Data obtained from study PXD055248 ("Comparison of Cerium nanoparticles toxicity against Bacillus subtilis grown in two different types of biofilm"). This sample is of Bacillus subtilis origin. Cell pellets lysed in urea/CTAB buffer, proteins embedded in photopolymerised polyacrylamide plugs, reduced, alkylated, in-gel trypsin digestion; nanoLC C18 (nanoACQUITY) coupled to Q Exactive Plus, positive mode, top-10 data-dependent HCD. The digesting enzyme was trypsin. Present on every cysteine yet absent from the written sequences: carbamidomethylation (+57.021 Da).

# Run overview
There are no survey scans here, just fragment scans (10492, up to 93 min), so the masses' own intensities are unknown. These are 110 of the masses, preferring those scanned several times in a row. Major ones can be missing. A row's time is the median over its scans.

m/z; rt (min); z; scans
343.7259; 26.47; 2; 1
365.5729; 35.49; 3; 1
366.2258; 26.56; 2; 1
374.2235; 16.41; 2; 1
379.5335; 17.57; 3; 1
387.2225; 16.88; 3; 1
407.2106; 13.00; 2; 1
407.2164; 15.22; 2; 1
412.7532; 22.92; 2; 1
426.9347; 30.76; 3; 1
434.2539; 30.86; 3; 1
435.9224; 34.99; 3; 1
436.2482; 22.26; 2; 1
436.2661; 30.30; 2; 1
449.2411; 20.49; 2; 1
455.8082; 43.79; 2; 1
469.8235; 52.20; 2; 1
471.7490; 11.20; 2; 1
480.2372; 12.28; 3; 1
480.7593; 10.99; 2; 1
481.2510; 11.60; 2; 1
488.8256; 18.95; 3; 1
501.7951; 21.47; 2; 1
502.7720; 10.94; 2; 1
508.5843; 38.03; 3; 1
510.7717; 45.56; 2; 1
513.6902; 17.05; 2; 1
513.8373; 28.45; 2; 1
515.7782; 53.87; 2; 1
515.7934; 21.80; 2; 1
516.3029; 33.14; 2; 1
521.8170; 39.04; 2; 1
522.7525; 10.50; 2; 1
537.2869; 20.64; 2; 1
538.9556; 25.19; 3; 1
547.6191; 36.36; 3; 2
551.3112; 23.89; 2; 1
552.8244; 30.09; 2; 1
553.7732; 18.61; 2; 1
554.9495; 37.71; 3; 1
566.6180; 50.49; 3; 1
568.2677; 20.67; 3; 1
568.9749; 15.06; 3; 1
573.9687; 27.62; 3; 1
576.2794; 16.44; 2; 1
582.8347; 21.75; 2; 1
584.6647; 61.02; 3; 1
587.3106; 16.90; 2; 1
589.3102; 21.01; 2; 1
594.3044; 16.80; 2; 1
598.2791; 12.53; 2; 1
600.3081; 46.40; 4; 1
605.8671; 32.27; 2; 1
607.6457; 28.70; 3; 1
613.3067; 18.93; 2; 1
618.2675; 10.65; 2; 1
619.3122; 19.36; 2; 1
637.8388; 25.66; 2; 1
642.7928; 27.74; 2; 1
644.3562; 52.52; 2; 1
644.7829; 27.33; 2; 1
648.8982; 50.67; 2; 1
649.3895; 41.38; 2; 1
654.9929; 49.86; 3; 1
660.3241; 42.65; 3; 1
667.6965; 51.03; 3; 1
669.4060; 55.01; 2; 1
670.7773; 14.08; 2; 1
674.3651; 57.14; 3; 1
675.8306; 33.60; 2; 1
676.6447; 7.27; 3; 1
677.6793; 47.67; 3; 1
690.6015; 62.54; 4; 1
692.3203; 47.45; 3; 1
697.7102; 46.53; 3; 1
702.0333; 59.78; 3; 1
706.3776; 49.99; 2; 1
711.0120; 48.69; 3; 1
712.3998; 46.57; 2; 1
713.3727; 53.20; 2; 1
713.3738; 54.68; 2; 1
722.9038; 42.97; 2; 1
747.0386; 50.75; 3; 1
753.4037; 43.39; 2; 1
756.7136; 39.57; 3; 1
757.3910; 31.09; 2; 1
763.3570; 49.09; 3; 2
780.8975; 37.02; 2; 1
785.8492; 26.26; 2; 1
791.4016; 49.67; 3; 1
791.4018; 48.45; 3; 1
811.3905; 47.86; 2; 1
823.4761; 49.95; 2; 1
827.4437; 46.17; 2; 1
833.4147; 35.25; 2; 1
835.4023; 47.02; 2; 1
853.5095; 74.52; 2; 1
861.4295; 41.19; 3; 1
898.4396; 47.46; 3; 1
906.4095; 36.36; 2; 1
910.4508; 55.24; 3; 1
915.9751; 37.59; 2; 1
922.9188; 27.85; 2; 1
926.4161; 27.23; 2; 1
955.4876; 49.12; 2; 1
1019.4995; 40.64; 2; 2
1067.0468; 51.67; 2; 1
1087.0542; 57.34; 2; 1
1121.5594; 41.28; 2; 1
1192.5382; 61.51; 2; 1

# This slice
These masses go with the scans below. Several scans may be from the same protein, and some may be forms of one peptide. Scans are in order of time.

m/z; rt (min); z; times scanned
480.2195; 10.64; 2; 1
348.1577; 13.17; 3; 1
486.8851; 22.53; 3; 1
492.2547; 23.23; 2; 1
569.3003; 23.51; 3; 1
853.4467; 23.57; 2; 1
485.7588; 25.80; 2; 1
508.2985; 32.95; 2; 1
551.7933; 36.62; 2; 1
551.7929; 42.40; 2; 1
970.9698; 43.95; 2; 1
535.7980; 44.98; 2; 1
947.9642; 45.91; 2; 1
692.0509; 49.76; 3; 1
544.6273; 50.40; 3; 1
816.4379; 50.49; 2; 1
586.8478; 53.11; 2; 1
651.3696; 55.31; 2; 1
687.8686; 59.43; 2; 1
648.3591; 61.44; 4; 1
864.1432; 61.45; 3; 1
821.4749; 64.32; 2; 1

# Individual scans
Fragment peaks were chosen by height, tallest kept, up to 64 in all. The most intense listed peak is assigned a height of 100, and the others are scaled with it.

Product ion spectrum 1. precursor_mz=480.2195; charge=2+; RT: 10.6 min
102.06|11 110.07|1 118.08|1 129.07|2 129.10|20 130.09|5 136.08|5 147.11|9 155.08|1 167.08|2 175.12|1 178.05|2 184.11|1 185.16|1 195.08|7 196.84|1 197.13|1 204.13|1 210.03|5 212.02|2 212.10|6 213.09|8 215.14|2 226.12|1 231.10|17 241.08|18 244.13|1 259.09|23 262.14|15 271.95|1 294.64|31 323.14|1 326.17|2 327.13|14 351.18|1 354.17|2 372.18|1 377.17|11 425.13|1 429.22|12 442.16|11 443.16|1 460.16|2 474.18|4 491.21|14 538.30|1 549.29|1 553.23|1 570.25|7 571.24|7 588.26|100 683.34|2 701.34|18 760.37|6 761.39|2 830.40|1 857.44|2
Proposed peptide: EELPNDDK (confidence 99%)
From: Cytochrome c oxidase subunit 1 (ctaD, P24010)
Peak annotations: 102.06 (a1), 129.10 (y1-18), 130.09 (y1-17), 147.11 (y1), 184.11 (internal-PN-28), 212.10 (internal-PN), 231.10 (a2), 241.08 (b2-18), 244.13 (y2-18), 259.09 (b2), 262.14 (y2), 294.64 (y5^2), 327.13 (internal-PND), 351.18 (y6^2), 354.17 (b3-18), 372.18 (b3), 377.17 (y3), 442.16 (internal-PNDD), 474.18 (y4-17), 491.21 (y4), 570.25 (y5-18), 571.24 (y5-17), 588.26 (y5), 683.34 (y6-18), 701.34 (y6), 830.40 (y7)

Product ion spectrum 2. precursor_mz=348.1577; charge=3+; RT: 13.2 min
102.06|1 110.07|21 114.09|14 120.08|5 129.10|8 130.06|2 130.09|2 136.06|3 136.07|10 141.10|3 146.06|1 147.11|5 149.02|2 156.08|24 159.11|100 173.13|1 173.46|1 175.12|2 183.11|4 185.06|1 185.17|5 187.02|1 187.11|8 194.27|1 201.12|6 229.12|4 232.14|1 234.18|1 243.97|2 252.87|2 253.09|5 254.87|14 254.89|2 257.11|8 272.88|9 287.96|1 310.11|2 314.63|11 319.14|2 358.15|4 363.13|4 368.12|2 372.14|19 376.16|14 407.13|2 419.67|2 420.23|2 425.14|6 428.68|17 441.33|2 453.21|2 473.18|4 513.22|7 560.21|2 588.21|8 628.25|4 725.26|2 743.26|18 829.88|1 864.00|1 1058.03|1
Proposed peptide: SVIDDHGYH (confidence 99%)
From: Cytochrome c oxidase subunit 1 (ctaD, P24010)
Peak annotations: 110.07 (imm. H), 136.07 (imm. Y), 156.08 (y1), 159.11 (a2), 187.11 (b2), 201.12 (internal-ID-28), 229.12 (internal-ID), 253.09 (internal-DH), 257.11 (y4^2), 310.11 (internal-DHG), 314.63 (y5^2), 319.14 (y2), 358.15 (y3-18), 363.13 (y6-18^2), 368.12 (internal-DDH), 372.14 (y6^2), 376.16 (y3), 419.67 (y7-18^2), 425.14 (internal-DDHG), 428.68 (y7^2), 473.18 (internal-DHGY), 513.22 (y4), 628.25 (y5), 725.26 (y6-18), 743.26 (y6)

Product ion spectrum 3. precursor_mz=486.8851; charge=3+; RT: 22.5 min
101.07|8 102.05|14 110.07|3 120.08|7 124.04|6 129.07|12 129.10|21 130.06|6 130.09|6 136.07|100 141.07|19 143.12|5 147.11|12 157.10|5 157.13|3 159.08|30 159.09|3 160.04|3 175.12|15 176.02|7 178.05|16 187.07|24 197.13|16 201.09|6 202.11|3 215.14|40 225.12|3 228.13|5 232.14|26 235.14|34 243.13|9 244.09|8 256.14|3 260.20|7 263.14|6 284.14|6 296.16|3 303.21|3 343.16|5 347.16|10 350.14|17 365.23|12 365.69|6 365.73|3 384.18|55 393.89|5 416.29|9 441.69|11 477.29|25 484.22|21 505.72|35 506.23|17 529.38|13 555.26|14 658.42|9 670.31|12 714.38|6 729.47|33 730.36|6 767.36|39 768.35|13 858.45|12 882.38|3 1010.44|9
Proposed peptide: GEYVGADPWHDGR (confidence 99%)
From: Cytochrome c oxidase subunit 1 (ctaD, P24010)
Peak annotations: 101.07 (internal-GA-28), 102.05 (imm. E), 110.07 (imm. H), 129.07 (internal-GA), 129.10 (internal-VG-28), 136.07 (imm. Y), 157.10 (internal-VG), 159.08 (a2), 159.09 (imm. W), 175.12 (y1), 187.07 (b2), 228.13 (internal-VGA), 232.14 (y2), 235.14 (internal-YV-28), 244.09 (internal-GAD), 256.14 (internal-PW-28), 263.14 (internal-YV), 284.14 (internal-PW), 343.16 (internal-VGAD), 347.16 (y3), 350.14 (b3), 384.18 (y6^2), 441.69 (y7^2), 484.22 (y4), 505.72 (y9^2), 506.23 (b5), 555.26 (y10^2), 670.31 (y5), 767.36 (y6), 882.38 (y7), 1010.44 (y9)

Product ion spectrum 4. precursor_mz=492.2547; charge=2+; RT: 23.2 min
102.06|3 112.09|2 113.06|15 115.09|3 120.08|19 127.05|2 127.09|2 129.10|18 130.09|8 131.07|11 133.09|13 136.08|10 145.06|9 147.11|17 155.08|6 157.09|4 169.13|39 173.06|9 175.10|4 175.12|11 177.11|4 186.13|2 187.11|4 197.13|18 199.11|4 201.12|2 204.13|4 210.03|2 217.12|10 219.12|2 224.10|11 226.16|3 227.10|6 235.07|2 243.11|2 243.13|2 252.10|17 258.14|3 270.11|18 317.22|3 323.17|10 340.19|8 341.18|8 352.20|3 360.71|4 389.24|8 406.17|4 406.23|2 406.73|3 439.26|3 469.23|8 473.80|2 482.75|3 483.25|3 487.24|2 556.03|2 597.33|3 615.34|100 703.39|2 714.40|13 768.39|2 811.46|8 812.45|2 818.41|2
Proposed peptide: DGPVPELEK (confidence 98%)
From: Uncharacterized protein (O52949)
Peak annotations: 102.06 (imm. E), 127.09 (internal-GP-28), 129.10 (y1-18), 130.09 (y1-17), 145.06 (a2), 147.11 (y1), 155.08 (internal-GP), 169.13 (internal-PV-28), 173.06 (b2), 197.13 (internal-PV), 199.11 (internal-PE-28), 227.10 (internal-PE), 252.10 (b3-18), 258.14 (y2-18), 270.11 (b3), 340.19 (internal-PEL), 389.24 (y3), 406.23 (y7^2), 439.26 (internal-VPEL), 469.23 (internal-PELE), 483.25 (parent-18^2), 597.33 (y5-18), 615.34 (y5), 714.40 (y6), 811.46 (y7)

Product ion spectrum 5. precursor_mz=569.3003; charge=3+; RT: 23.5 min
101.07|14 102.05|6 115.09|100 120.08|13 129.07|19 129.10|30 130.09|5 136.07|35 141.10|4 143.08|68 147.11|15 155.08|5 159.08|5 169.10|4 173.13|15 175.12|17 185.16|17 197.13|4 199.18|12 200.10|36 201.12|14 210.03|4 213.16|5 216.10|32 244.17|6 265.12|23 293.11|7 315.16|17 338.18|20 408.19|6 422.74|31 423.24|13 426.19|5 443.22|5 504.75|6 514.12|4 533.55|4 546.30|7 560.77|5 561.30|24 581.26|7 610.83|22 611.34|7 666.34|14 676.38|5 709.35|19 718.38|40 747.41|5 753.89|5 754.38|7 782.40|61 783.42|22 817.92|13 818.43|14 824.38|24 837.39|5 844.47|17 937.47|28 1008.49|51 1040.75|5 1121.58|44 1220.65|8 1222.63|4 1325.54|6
Proposed peptide: AAGASQVIAIDKNEYR (confidence 99%)
From: L-threonine 3-dehydrogenase (tdh, O31776)
Peak annotations: 101.07 (imm. Q), 102.05 (imm. E), 115.09 (a2), 129.07 (internal-AG), 136.07 (imm. Y), 143.08 (b2), 159.08 (internal-AS), 175.12 (y1), 185.16 (internal-VI-28), 200.10 (b3), 213.16 (internal-VI), 216.10 (internal-SQ), 315.16 (internal-SQV), 338.18 (y2), 504.75 (y8^2), 561.30 (y9^2), 581.26 (y4), 610.83 (y10^2), 611.34 (b13-18^2), 666.34 (y11-17^2), 709.35 (y5), 718.38 (y12^2), 753.89 (y13^2), 782.40 (y14^2), 817.92 (y15^2), 824.38 (y6), 937.47 (y7), 1008.49 (y8), 1121.58 (y9), 1220.65 (y10), 1222.63 (b13-17)

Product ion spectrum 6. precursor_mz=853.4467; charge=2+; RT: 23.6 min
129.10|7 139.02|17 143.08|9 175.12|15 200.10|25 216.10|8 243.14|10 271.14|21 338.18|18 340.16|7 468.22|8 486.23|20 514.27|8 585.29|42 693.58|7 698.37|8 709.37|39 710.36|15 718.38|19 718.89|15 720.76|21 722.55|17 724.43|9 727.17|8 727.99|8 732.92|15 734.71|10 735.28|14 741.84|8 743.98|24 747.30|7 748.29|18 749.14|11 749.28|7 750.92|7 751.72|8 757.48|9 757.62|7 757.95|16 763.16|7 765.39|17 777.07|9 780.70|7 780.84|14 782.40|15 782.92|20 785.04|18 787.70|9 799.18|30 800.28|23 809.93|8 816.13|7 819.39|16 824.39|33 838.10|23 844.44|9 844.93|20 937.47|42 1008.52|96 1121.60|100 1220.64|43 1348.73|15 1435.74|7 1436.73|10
The same neutral mass as scan 5, at another charge and at about the same time. Recurring here: that scan's y1, y2, y5, y6, y7, y10, y12^2 and y14^2.
Proposed peptide: AAGASQVIAIDKNEYR (confidence 99%)
From: L-threonine 3-dehydrogenase (tdh, O31776)
Peak annotations: 143.08 (b2), 175.12 (y1), 200.10 (b3), 216.10 (internal-SQ), 243.14 (a4), 271.14 (b4), 338.18 (y2), 340.16 (b5-18), 468.22 (b6-18), 486.23 (b6), 585.29 (b7), 698.37 (b8), 709.37 (y5), 718.38 (y12^2), 782.40 (y14^2), 824.39 (y6), 844.44 (parent-18^2), 844.93 (parent-17^2), 937.47 (y7), 1008.52 (y8), 1121.60 (y9), 1220.64 (y10), 1348.73 (y11), 1435.74 (y12)

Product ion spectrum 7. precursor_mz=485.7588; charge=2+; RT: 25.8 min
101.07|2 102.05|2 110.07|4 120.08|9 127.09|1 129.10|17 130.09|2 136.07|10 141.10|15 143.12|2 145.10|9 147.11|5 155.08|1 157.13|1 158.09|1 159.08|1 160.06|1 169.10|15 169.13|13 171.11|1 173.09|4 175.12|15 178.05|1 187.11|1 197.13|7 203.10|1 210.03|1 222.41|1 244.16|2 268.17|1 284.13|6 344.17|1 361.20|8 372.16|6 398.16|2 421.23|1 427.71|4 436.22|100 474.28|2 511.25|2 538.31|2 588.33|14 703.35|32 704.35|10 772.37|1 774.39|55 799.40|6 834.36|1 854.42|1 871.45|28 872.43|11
Proposed peptide: VPADNIWR (confidence 99%)
From: L-threonine 3-dehydrogenase (tdh, O31776)
Peak annotations: 141.10 (internal-PA-28), 158.09 (y1-17), 169.10 (internal-PA), 169.13 (a2), 175.12 (y1), 197.13 (b2), 268.17 (b3), 284.13 (internal-PAD), 344.17 (y2-17), 361.20 (y2), 427.71 (y7-17^2), 436.22 (y7^2), 474.28 (y3), 511.25 (internal-PADNI), 588.33 (y4), 703.35 (y5), 774.39 (y6), 854.42 (y7-17), 871.45 (y7)

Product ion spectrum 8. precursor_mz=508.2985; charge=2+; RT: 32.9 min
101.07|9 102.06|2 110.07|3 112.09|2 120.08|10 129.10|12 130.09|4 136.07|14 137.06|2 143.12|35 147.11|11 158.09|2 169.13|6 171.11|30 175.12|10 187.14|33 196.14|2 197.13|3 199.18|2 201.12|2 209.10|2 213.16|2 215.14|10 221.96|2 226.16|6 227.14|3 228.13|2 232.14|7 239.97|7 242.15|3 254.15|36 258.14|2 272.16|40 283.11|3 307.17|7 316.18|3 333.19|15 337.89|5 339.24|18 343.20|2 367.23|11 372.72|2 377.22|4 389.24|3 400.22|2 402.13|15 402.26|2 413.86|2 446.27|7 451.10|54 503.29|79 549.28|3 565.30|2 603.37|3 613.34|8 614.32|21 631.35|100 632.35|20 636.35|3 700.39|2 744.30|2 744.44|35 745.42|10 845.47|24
Proposed peptide: GLTIQGITGR (confidence 99%)
From: L-threonine 3-dehydrogenase (tdh, O31776)
Peak annotations: 101.07 (imm. Q), 112.09 (imm. R-17), 143.12 (a2), 158.09 (y1-17), 171.11 (b2), 175.12 (y1), 187.14 (internal-LT-28), 197.13 (internal-LT-18), 215.14 (internal-LT), 232.14 (y2), 242.15 (internal-IQ), 254.15 (b3-18), 272.16 (b3), 307.17 (y6-18^2), 316.18 (y6^2), 333.19 (y3), 343.20 (internal-TIQ), 367.23 (b4-18), 372.72 (y7^2), 400.22 (internal-TIQG), 446.27 (y4), 503.29 (y5), 613.34 (y6-18), 614.32 (y6-17), 631.35 (y6), 744.44 (y7), 845.47 (y8)

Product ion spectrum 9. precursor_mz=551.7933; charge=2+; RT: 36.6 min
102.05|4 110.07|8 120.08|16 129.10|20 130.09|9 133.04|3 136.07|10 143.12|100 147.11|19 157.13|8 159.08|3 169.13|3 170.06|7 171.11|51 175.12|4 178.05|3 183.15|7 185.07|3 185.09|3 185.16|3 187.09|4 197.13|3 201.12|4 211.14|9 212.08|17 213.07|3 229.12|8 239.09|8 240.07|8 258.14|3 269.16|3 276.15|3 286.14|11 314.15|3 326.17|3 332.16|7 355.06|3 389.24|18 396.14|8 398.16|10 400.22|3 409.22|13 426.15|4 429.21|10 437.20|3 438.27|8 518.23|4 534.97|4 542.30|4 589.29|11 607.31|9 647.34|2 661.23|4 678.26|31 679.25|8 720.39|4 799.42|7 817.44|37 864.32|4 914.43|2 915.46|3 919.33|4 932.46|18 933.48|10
Proposed peptide: GLDPLW[+31.9898]IEK (confidence 90%)
From: Cytochrome c oxidase subunit 1 (ctaD, P24010)
Peak annotations: 102.05 (imm. E), 129.10 (y1-18), 130.09 (y1-17), 143.12 (a2), 147.11 (y1), 171.11 (b2), 183.15 (internal-PL-28), 211.14 (internal-PL), 229.12 (internal-LD), 258.14 (a3), 276.15 (y2), 286.14 (b3), 326.17 (internal-LDP), 332.16 (internal-LW[+31.9898]), 389.24 (y3), 400.22 (y6-18^2), 409.22 (y6^2), 429.21 (internal-PLW[+31.9898]), 542.30 (internal-PLW[+31.9898]I), 589.29 (y4-18), 607.31 (y4), 720.39 (y5), 799.42 (y6-18), 817.44 (y6), 915.46 (y7-17), 932.46 (y7)

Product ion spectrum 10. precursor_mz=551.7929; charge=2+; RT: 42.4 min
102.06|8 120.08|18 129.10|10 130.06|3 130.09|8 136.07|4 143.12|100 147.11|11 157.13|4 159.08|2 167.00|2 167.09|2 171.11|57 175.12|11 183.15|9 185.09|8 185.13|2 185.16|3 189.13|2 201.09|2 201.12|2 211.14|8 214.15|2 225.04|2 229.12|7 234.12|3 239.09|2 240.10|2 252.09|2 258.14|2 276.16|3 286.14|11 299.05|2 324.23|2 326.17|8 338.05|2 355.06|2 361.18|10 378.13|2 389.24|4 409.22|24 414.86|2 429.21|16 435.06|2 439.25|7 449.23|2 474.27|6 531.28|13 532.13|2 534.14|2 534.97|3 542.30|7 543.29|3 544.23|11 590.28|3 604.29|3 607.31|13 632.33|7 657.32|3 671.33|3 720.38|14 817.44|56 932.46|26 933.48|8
The same precursor as scan 9, but 6 min later. Recurring here: that scan's y1, y2, y3, y4, y5, y6, y6^2 and y7.
Proposed peptide: GLDPLW[+31.9898]IEK (confidence 90%)
From: Cytochrome c oxidase subunit 1 (ctaD, P24010)
Peak annotations: 102.06 (imm. E), 129.10 (y1-18), 130.09 (y1-17), 143.12 (a2), 147.11 (y1), 171.11 (b2), 183.15 (internal-PL-28), 201.12 (internal-LD-28), 211.14 (internal-PL), 229.12 (internal-LD), 258.14 (a3), 276.16 (y2), 286.14 (b3), 326.17 (internal-LDP), 389.24 (y3), 409.22 (y6^2), 429.21 (internal-PLW[+31.9898]), 439.25 (internal-LDPL), 542.30 (internal-PLW[+31.9898]I), 590.28 (y4-17), 607.31 (y4), 720.38 (y5), 817.44 (y6), 932.46 (y7)

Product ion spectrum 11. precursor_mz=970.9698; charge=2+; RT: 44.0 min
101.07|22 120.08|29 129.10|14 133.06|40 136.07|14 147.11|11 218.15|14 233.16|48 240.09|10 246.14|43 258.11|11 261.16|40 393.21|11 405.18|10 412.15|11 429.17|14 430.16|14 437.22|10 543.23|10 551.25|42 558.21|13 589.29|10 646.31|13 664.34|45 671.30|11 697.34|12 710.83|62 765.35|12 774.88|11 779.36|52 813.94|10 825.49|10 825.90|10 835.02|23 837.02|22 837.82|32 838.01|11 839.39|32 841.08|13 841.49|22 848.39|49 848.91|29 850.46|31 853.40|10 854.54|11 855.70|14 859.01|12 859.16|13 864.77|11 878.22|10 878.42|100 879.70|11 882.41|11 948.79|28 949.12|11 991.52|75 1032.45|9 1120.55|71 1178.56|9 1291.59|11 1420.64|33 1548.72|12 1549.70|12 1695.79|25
Proposed peptide: unidentified

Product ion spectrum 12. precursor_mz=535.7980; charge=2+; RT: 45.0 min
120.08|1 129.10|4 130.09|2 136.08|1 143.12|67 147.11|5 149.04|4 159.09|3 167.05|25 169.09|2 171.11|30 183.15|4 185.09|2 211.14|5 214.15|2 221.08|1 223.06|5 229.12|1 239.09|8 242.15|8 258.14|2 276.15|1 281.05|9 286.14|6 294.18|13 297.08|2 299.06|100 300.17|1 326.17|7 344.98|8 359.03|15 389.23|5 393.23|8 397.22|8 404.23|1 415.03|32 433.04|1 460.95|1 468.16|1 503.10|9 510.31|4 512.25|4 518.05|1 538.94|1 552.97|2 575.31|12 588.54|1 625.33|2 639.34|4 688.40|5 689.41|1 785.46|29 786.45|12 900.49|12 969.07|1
Compared with scan 10, the neutral mass is about 31.99 Da lighter. Shared peaks include that scan's b2, b3, y1, y2 and y3. Shifted by that mass, divided by the ion's charge: that scan's y4 to 575.31, y5 to 688.40, y6 to 785.46, y6^2 to 393.23, y7 to 900.49.
Proposed peptide: GLDPLWIEK (confidence 99%)
From: Cytochrome c oxidase subunit 1 (ctaD, P24010)
Peak annotations: 129.10 (y1-18), 130.09 (y1-17), 143.12 (a2), 147.11 (y1), 159.09 (imm. W), 171.11 (b2), 258.14 (a3), 276.15 (y2), 286.14 (b3), 326.17 (internal-LDP), 389.23 (y3), 393.23 (y6^2), 510.31 (internal-PLWI), 512.25 (internal-DPLW), 575.31 (y4), 688.40 (y5), 785.46 (y6), 900.49 (y7)

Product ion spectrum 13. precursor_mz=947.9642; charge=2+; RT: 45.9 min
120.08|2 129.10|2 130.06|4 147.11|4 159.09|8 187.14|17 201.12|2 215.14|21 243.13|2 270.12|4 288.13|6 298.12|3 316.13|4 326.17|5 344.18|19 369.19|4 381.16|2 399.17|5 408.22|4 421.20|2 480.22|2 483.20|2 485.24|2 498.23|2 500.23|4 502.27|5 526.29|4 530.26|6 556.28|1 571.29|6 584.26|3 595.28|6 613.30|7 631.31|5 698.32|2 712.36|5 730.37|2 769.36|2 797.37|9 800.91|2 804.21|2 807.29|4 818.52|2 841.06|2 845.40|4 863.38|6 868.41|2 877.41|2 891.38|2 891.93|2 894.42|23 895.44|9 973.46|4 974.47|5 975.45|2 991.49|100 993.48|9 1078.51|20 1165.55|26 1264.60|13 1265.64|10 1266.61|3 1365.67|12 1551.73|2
Proposed peptide: TLEWTVSSPPPEYNFK (confidence 99%)
From: Cytochrome c oxidase subunit 1 (ctaD, P24010)
Peak annotations: 120.08 (imm. F), 129.10 (y1-18), 147.11 (y1), 159.09 (imm. W), 187.14 (a2), 201.12 (internal-TV), 215.14 (b2), 243.13 (internal-LE), 270.12 (internal-WT-18), 288.13 (internal-WT), 298.12 (internal-EW-18), 316.13 (internal-EW), 326.17 (b3-18), 344.18 (b3), 408.22 (y3), 421.20 (internal-PPPE), 502.27 (a4), 530.26 (b4), 571.29 (y4), 613.30 (b5-18), 631.31 (b5), 712.36 (b6-18), 730.37 (b6), 797.37 (y6), 877.41 (y7-17), 973.46 (y8-18), 974.47 (y8-17), 991.49 (y8), 1078.51 (y9), 1165.55 (y10), 1264.60 (y11), 1365.67 (y12), 1551.73 (y13)

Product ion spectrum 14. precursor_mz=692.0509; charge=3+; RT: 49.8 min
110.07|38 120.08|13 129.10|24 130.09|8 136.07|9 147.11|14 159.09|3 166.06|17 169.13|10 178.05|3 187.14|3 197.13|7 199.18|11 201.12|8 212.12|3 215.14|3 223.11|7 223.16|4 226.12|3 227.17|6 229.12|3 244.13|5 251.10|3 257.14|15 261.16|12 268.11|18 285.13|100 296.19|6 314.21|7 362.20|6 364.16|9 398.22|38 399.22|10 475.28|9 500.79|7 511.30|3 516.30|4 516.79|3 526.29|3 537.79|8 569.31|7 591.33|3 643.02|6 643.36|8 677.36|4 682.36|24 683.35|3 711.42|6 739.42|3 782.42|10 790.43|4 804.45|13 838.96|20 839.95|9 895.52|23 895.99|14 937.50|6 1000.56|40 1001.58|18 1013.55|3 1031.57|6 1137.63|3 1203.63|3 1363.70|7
Proposed peptide: FHILSLPEHPVTIDLTNK (confidence 99%)
From: L-threonine 3-dehydrogenase (tdh, O31776)
Peak annotations: 110.07 (imm. H), 120.08 (imm. F), 129.10 (y1-18), 130.09 (y1-17), 147.11 (y1), 169.13 (internal-PV-28), 187.14 (internal-TI-28), 197.13 (internal-PV), 199.18 (internal-IL-28), 201.12 (internal-LS), 215.14 (internal-TI), 227.17 (internal-IL), 229.12 (internal-ID), 244.13 (y2-17), 257.14 (a2), 261.16 (y2), 285.13 (b2), 296.19 (internal-ILS-18), 314.21 (internal-ILS), 362.20 (y3), 364.16 (internal-PEH), 398.22 (b3), 475.28 (y4), 500.79 (y9^2), 511.30 (b4), 526.29 (internal-PVTID), 537.79 (b9^2), 569.31 (y10^2), 643.02 (y17^3), 643.36 (y17^3+i), 677.36 (b12-18^2), 682.36 (y12^2), 711.42 (b6), 782.42 (y14^2), 804.45 (y7), 838.96 (y15^2), 895.52 (y16^2), 937.50 (b8), 1000.56 (y9), 1137.63 (y10), 1363.70 (y12)

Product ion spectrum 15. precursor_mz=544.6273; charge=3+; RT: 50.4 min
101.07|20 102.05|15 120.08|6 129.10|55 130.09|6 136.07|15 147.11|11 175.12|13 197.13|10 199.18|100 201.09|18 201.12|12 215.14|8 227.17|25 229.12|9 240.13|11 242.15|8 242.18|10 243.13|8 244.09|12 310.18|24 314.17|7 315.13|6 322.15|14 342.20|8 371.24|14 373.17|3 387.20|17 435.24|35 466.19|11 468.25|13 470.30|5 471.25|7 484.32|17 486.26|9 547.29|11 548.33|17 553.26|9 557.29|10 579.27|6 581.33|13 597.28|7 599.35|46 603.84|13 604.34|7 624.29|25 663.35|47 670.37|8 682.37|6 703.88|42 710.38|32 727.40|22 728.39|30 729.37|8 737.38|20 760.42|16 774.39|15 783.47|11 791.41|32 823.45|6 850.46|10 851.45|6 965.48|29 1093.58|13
Proposed peptide: EKDLLEIQDLIM[+15.9949]R (confidence 99%)
From: Uncharacterized protein (O52949)
Peak annotations: 101.07 (imm. Q), 102.05 (a1), 175.12 (y1), 240.13 (b2-18), 322.15 (y2), 371.24 (y3-64), 373.17 (b3), 387.20 (y6-18^2), 435.24 (y3), 468.25 (b4-18), 470.30 (internal-KDLL), 471.25 (internal-DLLE), 484.32 (y4-64), 486.26 (b4), 548.33 (y4), 581.33 (b5-18), 599.35 (y5-64), 663.35 (y5), 710.38 (b6-18), 728.39 (b6), 729.37 (b12^2), 774.39 (y6-17), 791.41 (y6), 823.45 (b7-18)

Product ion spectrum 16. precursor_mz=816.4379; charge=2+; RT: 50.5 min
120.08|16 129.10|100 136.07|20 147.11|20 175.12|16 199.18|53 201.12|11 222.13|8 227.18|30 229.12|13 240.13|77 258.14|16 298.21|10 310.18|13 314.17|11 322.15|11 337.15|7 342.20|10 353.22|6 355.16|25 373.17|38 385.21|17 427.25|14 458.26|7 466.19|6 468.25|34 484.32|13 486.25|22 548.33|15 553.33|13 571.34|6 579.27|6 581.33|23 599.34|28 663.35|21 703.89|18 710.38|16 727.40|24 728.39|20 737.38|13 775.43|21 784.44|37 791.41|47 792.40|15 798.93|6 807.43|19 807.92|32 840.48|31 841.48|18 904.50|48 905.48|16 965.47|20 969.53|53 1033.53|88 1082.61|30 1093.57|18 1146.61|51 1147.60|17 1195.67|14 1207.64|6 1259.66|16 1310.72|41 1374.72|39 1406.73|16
The same neutral mass as scan 15, at another charge and at about the same time. The peaks in common include that scan's b3, b4, b6, y1, y2, y4, y5 and y6.
Proposed peptide: EKDLLEIQDLIM[+15.9949]R (confidence 99%)
From: Uncharacterized protein (O52949)
Peak annotations: 175.12 (y1), 199.18 (internal-LL-28), 201.12 (internal-DL-28), 227.18 (internal-LL), 229.12 (internal-DL), 240.13 (b2-18), 258.14 (b2), 322.15 (y2), 342.20 (internal-DLL), 355.16 (b3-18), 373.17 (b3), 458.26 (a4), 468.25 (b4-18), 484.32 (y4-64), 486.25 (b4), 548.33 (y4), 581.33 (b5-18), 599.34 (b5), 663.35 (y5), 710.38 (b6-18), 728.39 (b6), 784.44 (parent-64^2), 791.41 (y6), 807.43 (parent-18^2), 807.92 (parent-17^2), 841.48 (b7), 904.50 (y7), 969.53 (b8), 1033.53 (y8), 1082.61 (y9-64), 1146.61 (y9), 1310.72 (b11), 1374.72 (y11)

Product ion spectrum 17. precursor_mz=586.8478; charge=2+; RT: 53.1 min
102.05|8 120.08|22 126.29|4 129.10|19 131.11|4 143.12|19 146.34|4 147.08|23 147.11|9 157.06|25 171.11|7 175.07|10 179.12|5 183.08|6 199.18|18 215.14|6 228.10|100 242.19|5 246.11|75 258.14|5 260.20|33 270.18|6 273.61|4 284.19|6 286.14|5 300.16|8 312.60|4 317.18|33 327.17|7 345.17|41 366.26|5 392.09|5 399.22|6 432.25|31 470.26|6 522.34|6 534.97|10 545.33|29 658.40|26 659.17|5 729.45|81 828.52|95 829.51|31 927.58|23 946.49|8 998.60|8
Proposed peptide: SSAVVAILGDLK (confidence 99%)
From: Putative NAD(P)H nitroreductase YodC (yodC, P81102)
Peak annotations: 129.10 (y1-18), 143.12 (internal-AV-28), 147.08 (a2), 147.11 (y1), 157.06 (b2-18), 171.11 (internal-AV), 175.07 (b2), 228.10 (b3-18), 242.19 (y2-18), 246.11 (b3), 258.14 (internal-SAV), 260.20 (y2), 286.14 (internal-LGD), 317.18 (a4), 327.17 (b4-18), 345.17 (b4), 432.25 (y4), 545.33 (y5), 729.45 (y7), 828.52 (y8), 927.58 (y9)

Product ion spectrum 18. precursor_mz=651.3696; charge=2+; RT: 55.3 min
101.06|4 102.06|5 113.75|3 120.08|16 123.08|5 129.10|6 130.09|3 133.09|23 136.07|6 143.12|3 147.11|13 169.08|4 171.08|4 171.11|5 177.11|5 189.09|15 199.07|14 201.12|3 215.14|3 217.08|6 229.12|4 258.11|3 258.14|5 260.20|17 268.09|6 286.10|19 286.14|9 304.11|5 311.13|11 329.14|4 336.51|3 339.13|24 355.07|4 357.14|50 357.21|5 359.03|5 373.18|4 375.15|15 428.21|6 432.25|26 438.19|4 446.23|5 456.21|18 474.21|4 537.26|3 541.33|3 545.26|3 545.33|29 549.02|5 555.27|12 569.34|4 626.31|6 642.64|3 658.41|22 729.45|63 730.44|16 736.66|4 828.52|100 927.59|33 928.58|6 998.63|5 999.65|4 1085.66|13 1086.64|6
Relative to scan 17, the neutral mass is about 129.04 Da heavier. Shared peaks include that scan's y1, y2, y4, y5, y7, y8 and y9. Moved by the same mass: that scan's b2 to 304.11 (b3 here), b3 to 375.15 (b4 here).
Proposed peptide: ESSAVVAILGDLK (confidence 99%)
From: Putative NAD(P)H nitroreductase YodC (yodC, P81102)
Peak annotations: 102.06 (a1), 129.10 (y1-18), 130.09 (y1-17), 143.12 (internal-AV-28), 147.11 (y1), 171.11 (internal-AV), 189.09 (a2), 199.07 (b2-18), 217.08 (b2), 258.14 (internal-SAV), 260.20 (y2), 286.10 (b3-18), 286.14 (internal-LGD), 304.11 (b3), 357.14 (b4-18), 357.21 (y3-18), 375.15 (b4), 432.25 (y4), 456.21 (b5-18), 545.33 (y5), 555.27 (b6-18), 626.31 (b7-18), 658.41 (y6), 729.45 (y7), 828.52 (y8), 927.59 (y9), 998.63 (y10), 1085.66 (y11)

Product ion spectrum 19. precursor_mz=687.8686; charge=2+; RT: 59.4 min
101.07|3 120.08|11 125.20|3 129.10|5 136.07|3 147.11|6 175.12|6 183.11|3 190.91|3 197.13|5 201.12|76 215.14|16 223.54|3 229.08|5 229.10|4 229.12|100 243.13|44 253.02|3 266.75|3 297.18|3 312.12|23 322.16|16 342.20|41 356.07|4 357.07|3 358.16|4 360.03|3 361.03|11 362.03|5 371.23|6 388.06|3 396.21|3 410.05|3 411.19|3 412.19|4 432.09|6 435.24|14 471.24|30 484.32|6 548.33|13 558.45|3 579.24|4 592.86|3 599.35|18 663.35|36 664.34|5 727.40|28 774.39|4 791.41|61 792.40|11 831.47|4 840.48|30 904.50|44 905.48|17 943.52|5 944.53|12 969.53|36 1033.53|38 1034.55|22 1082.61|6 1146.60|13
Relative to scan 15, this peptide measures about 257.14 Da lighter. Shared peaks include scan 15's y1, y2, y3, y4, y5 and y6. Shifted by that mass: scan 15's b4 to 229.12 (b2 here), b6 to 471.24 (b4 here).
Proposed peptide: DLLEIQDLIM[+15.9949]R (confidence 99%)
From: Uncharacterized protein (O52949)
Peak annotations: 101.07 (imm. Q), 175.12 (y1), 201.12 (a2), 215.14 (internal-LE-28), 229.12 (b2), 243.13 (internal-LE), 322.16 (y2), 342.20 (b3), 396.21 (y6^2), 435.24 (y3), 471.24 (b4), 484.32 (y4-64), 548.33 (y4), 599.35 (y5-64), 663.35 (y5), 774.39 (y6-17), 791.41 (y6), 904.50 (y7), 969.53 (y8-64), 1033.53 (y8), 1146.60 (y9)

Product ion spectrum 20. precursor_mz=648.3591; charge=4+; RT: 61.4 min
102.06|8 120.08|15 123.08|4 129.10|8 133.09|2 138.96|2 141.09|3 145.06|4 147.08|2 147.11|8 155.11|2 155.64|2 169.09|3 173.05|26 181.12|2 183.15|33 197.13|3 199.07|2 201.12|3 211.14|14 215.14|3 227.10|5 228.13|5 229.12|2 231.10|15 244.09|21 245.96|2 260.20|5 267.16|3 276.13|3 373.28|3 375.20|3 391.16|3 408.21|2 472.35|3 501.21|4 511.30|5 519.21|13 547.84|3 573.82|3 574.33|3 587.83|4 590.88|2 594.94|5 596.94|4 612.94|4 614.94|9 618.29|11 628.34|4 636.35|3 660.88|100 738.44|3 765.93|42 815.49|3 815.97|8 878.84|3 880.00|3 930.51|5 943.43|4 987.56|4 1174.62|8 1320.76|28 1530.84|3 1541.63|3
Proposed peptide: DGAFGAVLTEVPIPEIDKHEVLIK (confidence 99%)
From: L-threonine 3-dehydrogenase (tdh, O31776)
Peak annotations: 102.06 (imm. E), 120.08 (imm. F), 129.10 (y1-18), 145.06 (a2), 147.11 (y1), 173.05 (b2), 183.15 (internal-PI-28), 197.13 (internal-VP), 201.12 (internal-EV-28), 211.14 (internal-PI), 215.14 (internal-LT), 227.10 (internal-PE), 228.13 (internal-GAV), 229.12 (internal-EV), 231.10 (internal-TE), 244.09 (b3), 260.20 (y2), 276.13 (internal-GAF), 373.28 (y3), 375.20 (internal-FGAV), 391.16 (b4), 472.35 (y4), 501.21 (b6-18), 519.21 (b6), 547.84 (y9^2), 618.29 (b7), 660.88 (y11^2), 738.44 (y6), 765.93 (y13^2), 815.49 (y14^2), 880.00 (y15^2), 930.51 (y16^2), 943.43 (b10-18), 1320.76 (y11)

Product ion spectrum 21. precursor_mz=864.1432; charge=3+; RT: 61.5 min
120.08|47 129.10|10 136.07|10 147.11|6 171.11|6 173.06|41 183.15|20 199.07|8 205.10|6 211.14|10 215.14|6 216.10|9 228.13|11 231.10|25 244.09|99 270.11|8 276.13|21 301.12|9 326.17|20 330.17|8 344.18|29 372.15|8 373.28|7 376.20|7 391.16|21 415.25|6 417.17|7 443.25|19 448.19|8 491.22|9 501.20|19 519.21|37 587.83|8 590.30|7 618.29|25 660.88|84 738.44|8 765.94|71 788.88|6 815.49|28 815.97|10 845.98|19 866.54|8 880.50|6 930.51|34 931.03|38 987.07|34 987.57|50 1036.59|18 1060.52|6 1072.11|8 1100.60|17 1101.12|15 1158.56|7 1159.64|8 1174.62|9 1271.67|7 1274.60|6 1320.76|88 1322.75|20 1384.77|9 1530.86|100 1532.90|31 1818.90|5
Same neutral mass as scan 20, in a different charge state and at about the same time. The peaks in common include that scan's y1, y3, y6, y11, y11^2, y13^2, y14^2 and y16^2.
Proposed peptide: DGAFGAVLTEVPIPEIDKHEVLIK (confidence 99%)
From: L-threonine 3-dehydrogenase (tdh, O31776)
Peak annotations: 120.08 (imm. F), 129.10 (y1-18), 147.11 (y1), 171.11 (internal-AV), 173.06 (b2), 183.15 (internal-PI-28), 205.10 (internal-FG), 211.14 (internal-PI), 215.14 (internal-LT), 216.10 (a3), 228.13 (internal-GAV), 231.10 (internal-TE), 244.09 (b3), 326.17 (internal-EVP), 344.18 (internal-LTE), 373.28 (y3), 391.16 (b4), 443.25 (internal-VLTE), 448.19 (b5), 491.22 (a6), 501.20 (b6-18), 519.21 (b6), 618.29 (b7), 660.88 (y11^2), 738.44 (y6), 765.94 (y13^2), 815.49 (y14^2), 866.54 (y7), 930.51 (y16^2), 987.07 (y17^2), 987.57 (y17^2+i), 1036.59 (y18^2), 1060.52 (b11), 1072.11 (y19^2), 1100.60 (y20^2), 1320.76 (y11), 1530.86 (y13)

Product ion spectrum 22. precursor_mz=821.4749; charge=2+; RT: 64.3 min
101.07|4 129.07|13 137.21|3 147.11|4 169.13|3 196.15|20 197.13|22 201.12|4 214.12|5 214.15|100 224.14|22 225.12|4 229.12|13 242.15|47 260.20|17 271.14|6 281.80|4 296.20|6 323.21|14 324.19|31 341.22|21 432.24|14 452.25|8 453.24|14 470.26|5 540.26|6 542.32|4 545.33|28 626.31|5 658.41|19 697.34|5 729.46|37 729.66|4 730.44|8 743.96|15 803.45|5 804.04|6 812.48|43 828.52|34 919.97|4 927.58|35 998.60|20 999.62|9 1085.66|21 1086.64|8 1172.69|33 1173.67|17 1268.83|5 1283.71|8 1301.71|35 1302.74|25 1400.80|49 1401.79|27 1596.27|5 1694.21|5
Relative to scan 18, this peptide measures about 340.21 Da heavier. The peaks in common include scan 18's y2, y4, y5, y6, y7, y8, y9 and y11.
Proposed peptide: QIVESSAVVAILGDLK (confidence 99%)
From: Putative NAD(P)H nitroreductase YodC (yodC, P81102)
Peak annotations: 101.07 (a1), 147.11 (y1), 201.12 (internal-VE-28), 214.15 (a2), 224.14 (b2-18), 225.12 (b2-17), 229.12 (internal-VE), 242.15 (b2), 260.20 (y2), 323.21 (b3-18), 324.19 (b3-17), 341.22 (b3), 432.24 (y4), 452.25 (b4-18), 453.24 (b4-17), 470.26 (b4), 540.26 (b5-17), 545.33 (y5), 626.31 (b6-18), 658.41 (y6), 697.34 (b7-18), 729.46 (y7), 812.48 (parent-18^2), 828.52 (y8), 927.58 (y9), 1085.66 (y11), 1172.69 (y12), 1283.71 (y13-18), 1301.71 (y13), 1400.80 (y14)

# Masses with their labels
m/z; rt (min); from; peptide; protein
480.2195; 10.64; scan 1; EELPNDDK; ctaD
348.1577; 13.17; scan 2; SVIDDHGYH; ctaD
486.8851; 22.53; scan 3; GEYVGADPWHDGR; ctaD
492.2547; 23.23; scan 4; DGPVPELEK; Uncharacterized protein (O52949)
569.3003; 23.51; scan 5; AAGASQVIAIDKNEYR; tdh
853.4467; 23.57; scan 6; AAGASQVIAIDKNEYR; tdh
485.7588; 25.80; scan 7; VPADNIWR; tdh
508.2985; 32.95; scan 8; GLTIQGITGR; tdh
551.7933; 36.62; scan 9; GLDPLW[+31.9898]IEK; ctaD
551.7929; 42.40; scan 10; GLDPLW[+31.9898]IEK; ctaD
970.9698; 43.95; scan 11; no label; -
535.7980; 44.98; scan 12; GLDPLWIEK; ctaD
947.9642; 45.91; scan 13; TLEWTVSSPPPEYNFK; ctaD
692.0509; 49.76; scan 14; FHILSLPEHPVTIDLTNK; tdh
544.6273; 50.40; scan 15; EKDLLEIQDLIM[+15.9949]R; Uncharacterized protein (O52949)
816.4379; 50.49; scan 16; EKDLLEIQDLIM[+15.9949]R; Uncharacterized protein (O52949)
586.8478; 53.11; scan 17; SSAVVAILGDLK; yodC
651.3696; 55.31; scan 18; ESSAVVAILGDLK; yodC
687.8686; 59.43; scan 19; DLLEIQDLIM[+15.9949]R; Uncharacterized protein (O52949)
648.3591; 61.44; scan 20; DGAFGAVLTEVPIPEIDKHEVLIK; tdh
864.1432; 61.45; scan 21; DGAFGAVLTEVPIPEIDKHEVLIK; tdh
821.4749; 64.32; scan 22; QIVESSAVVAILGDLK; yodC

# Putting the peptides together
- Scans 1, 2, 3, 9, 10, 12 and 13: 5 peptides of Cytochrome c oxidase subunit 1 (ctaD, P24010). These scans cover residues 489-517, 524-532, 599-607 and 611-618 of its 622 residues.
- Scans 4, 15, 16 and 19: 3 peptides of Uncharacterized protein (O52949). These scans cover residues 7-19 and 26-34 of its 51 residues.
- Scans 5, 6, 7, 8, 14, 20 and 21: 5 peptides of L-threonine 3-dehydrogenase (tdh, O31776). These scans cover residues 13-36, 132-139, 190-205, 264-281 and 286-295 of its 347 residues.
- Scans 17, 18 and 22: 3 peptides of Putative NAD(P)H nitroreductase YodC (yodC, P81102). These scans cover residues 70-85 of its 202 residues.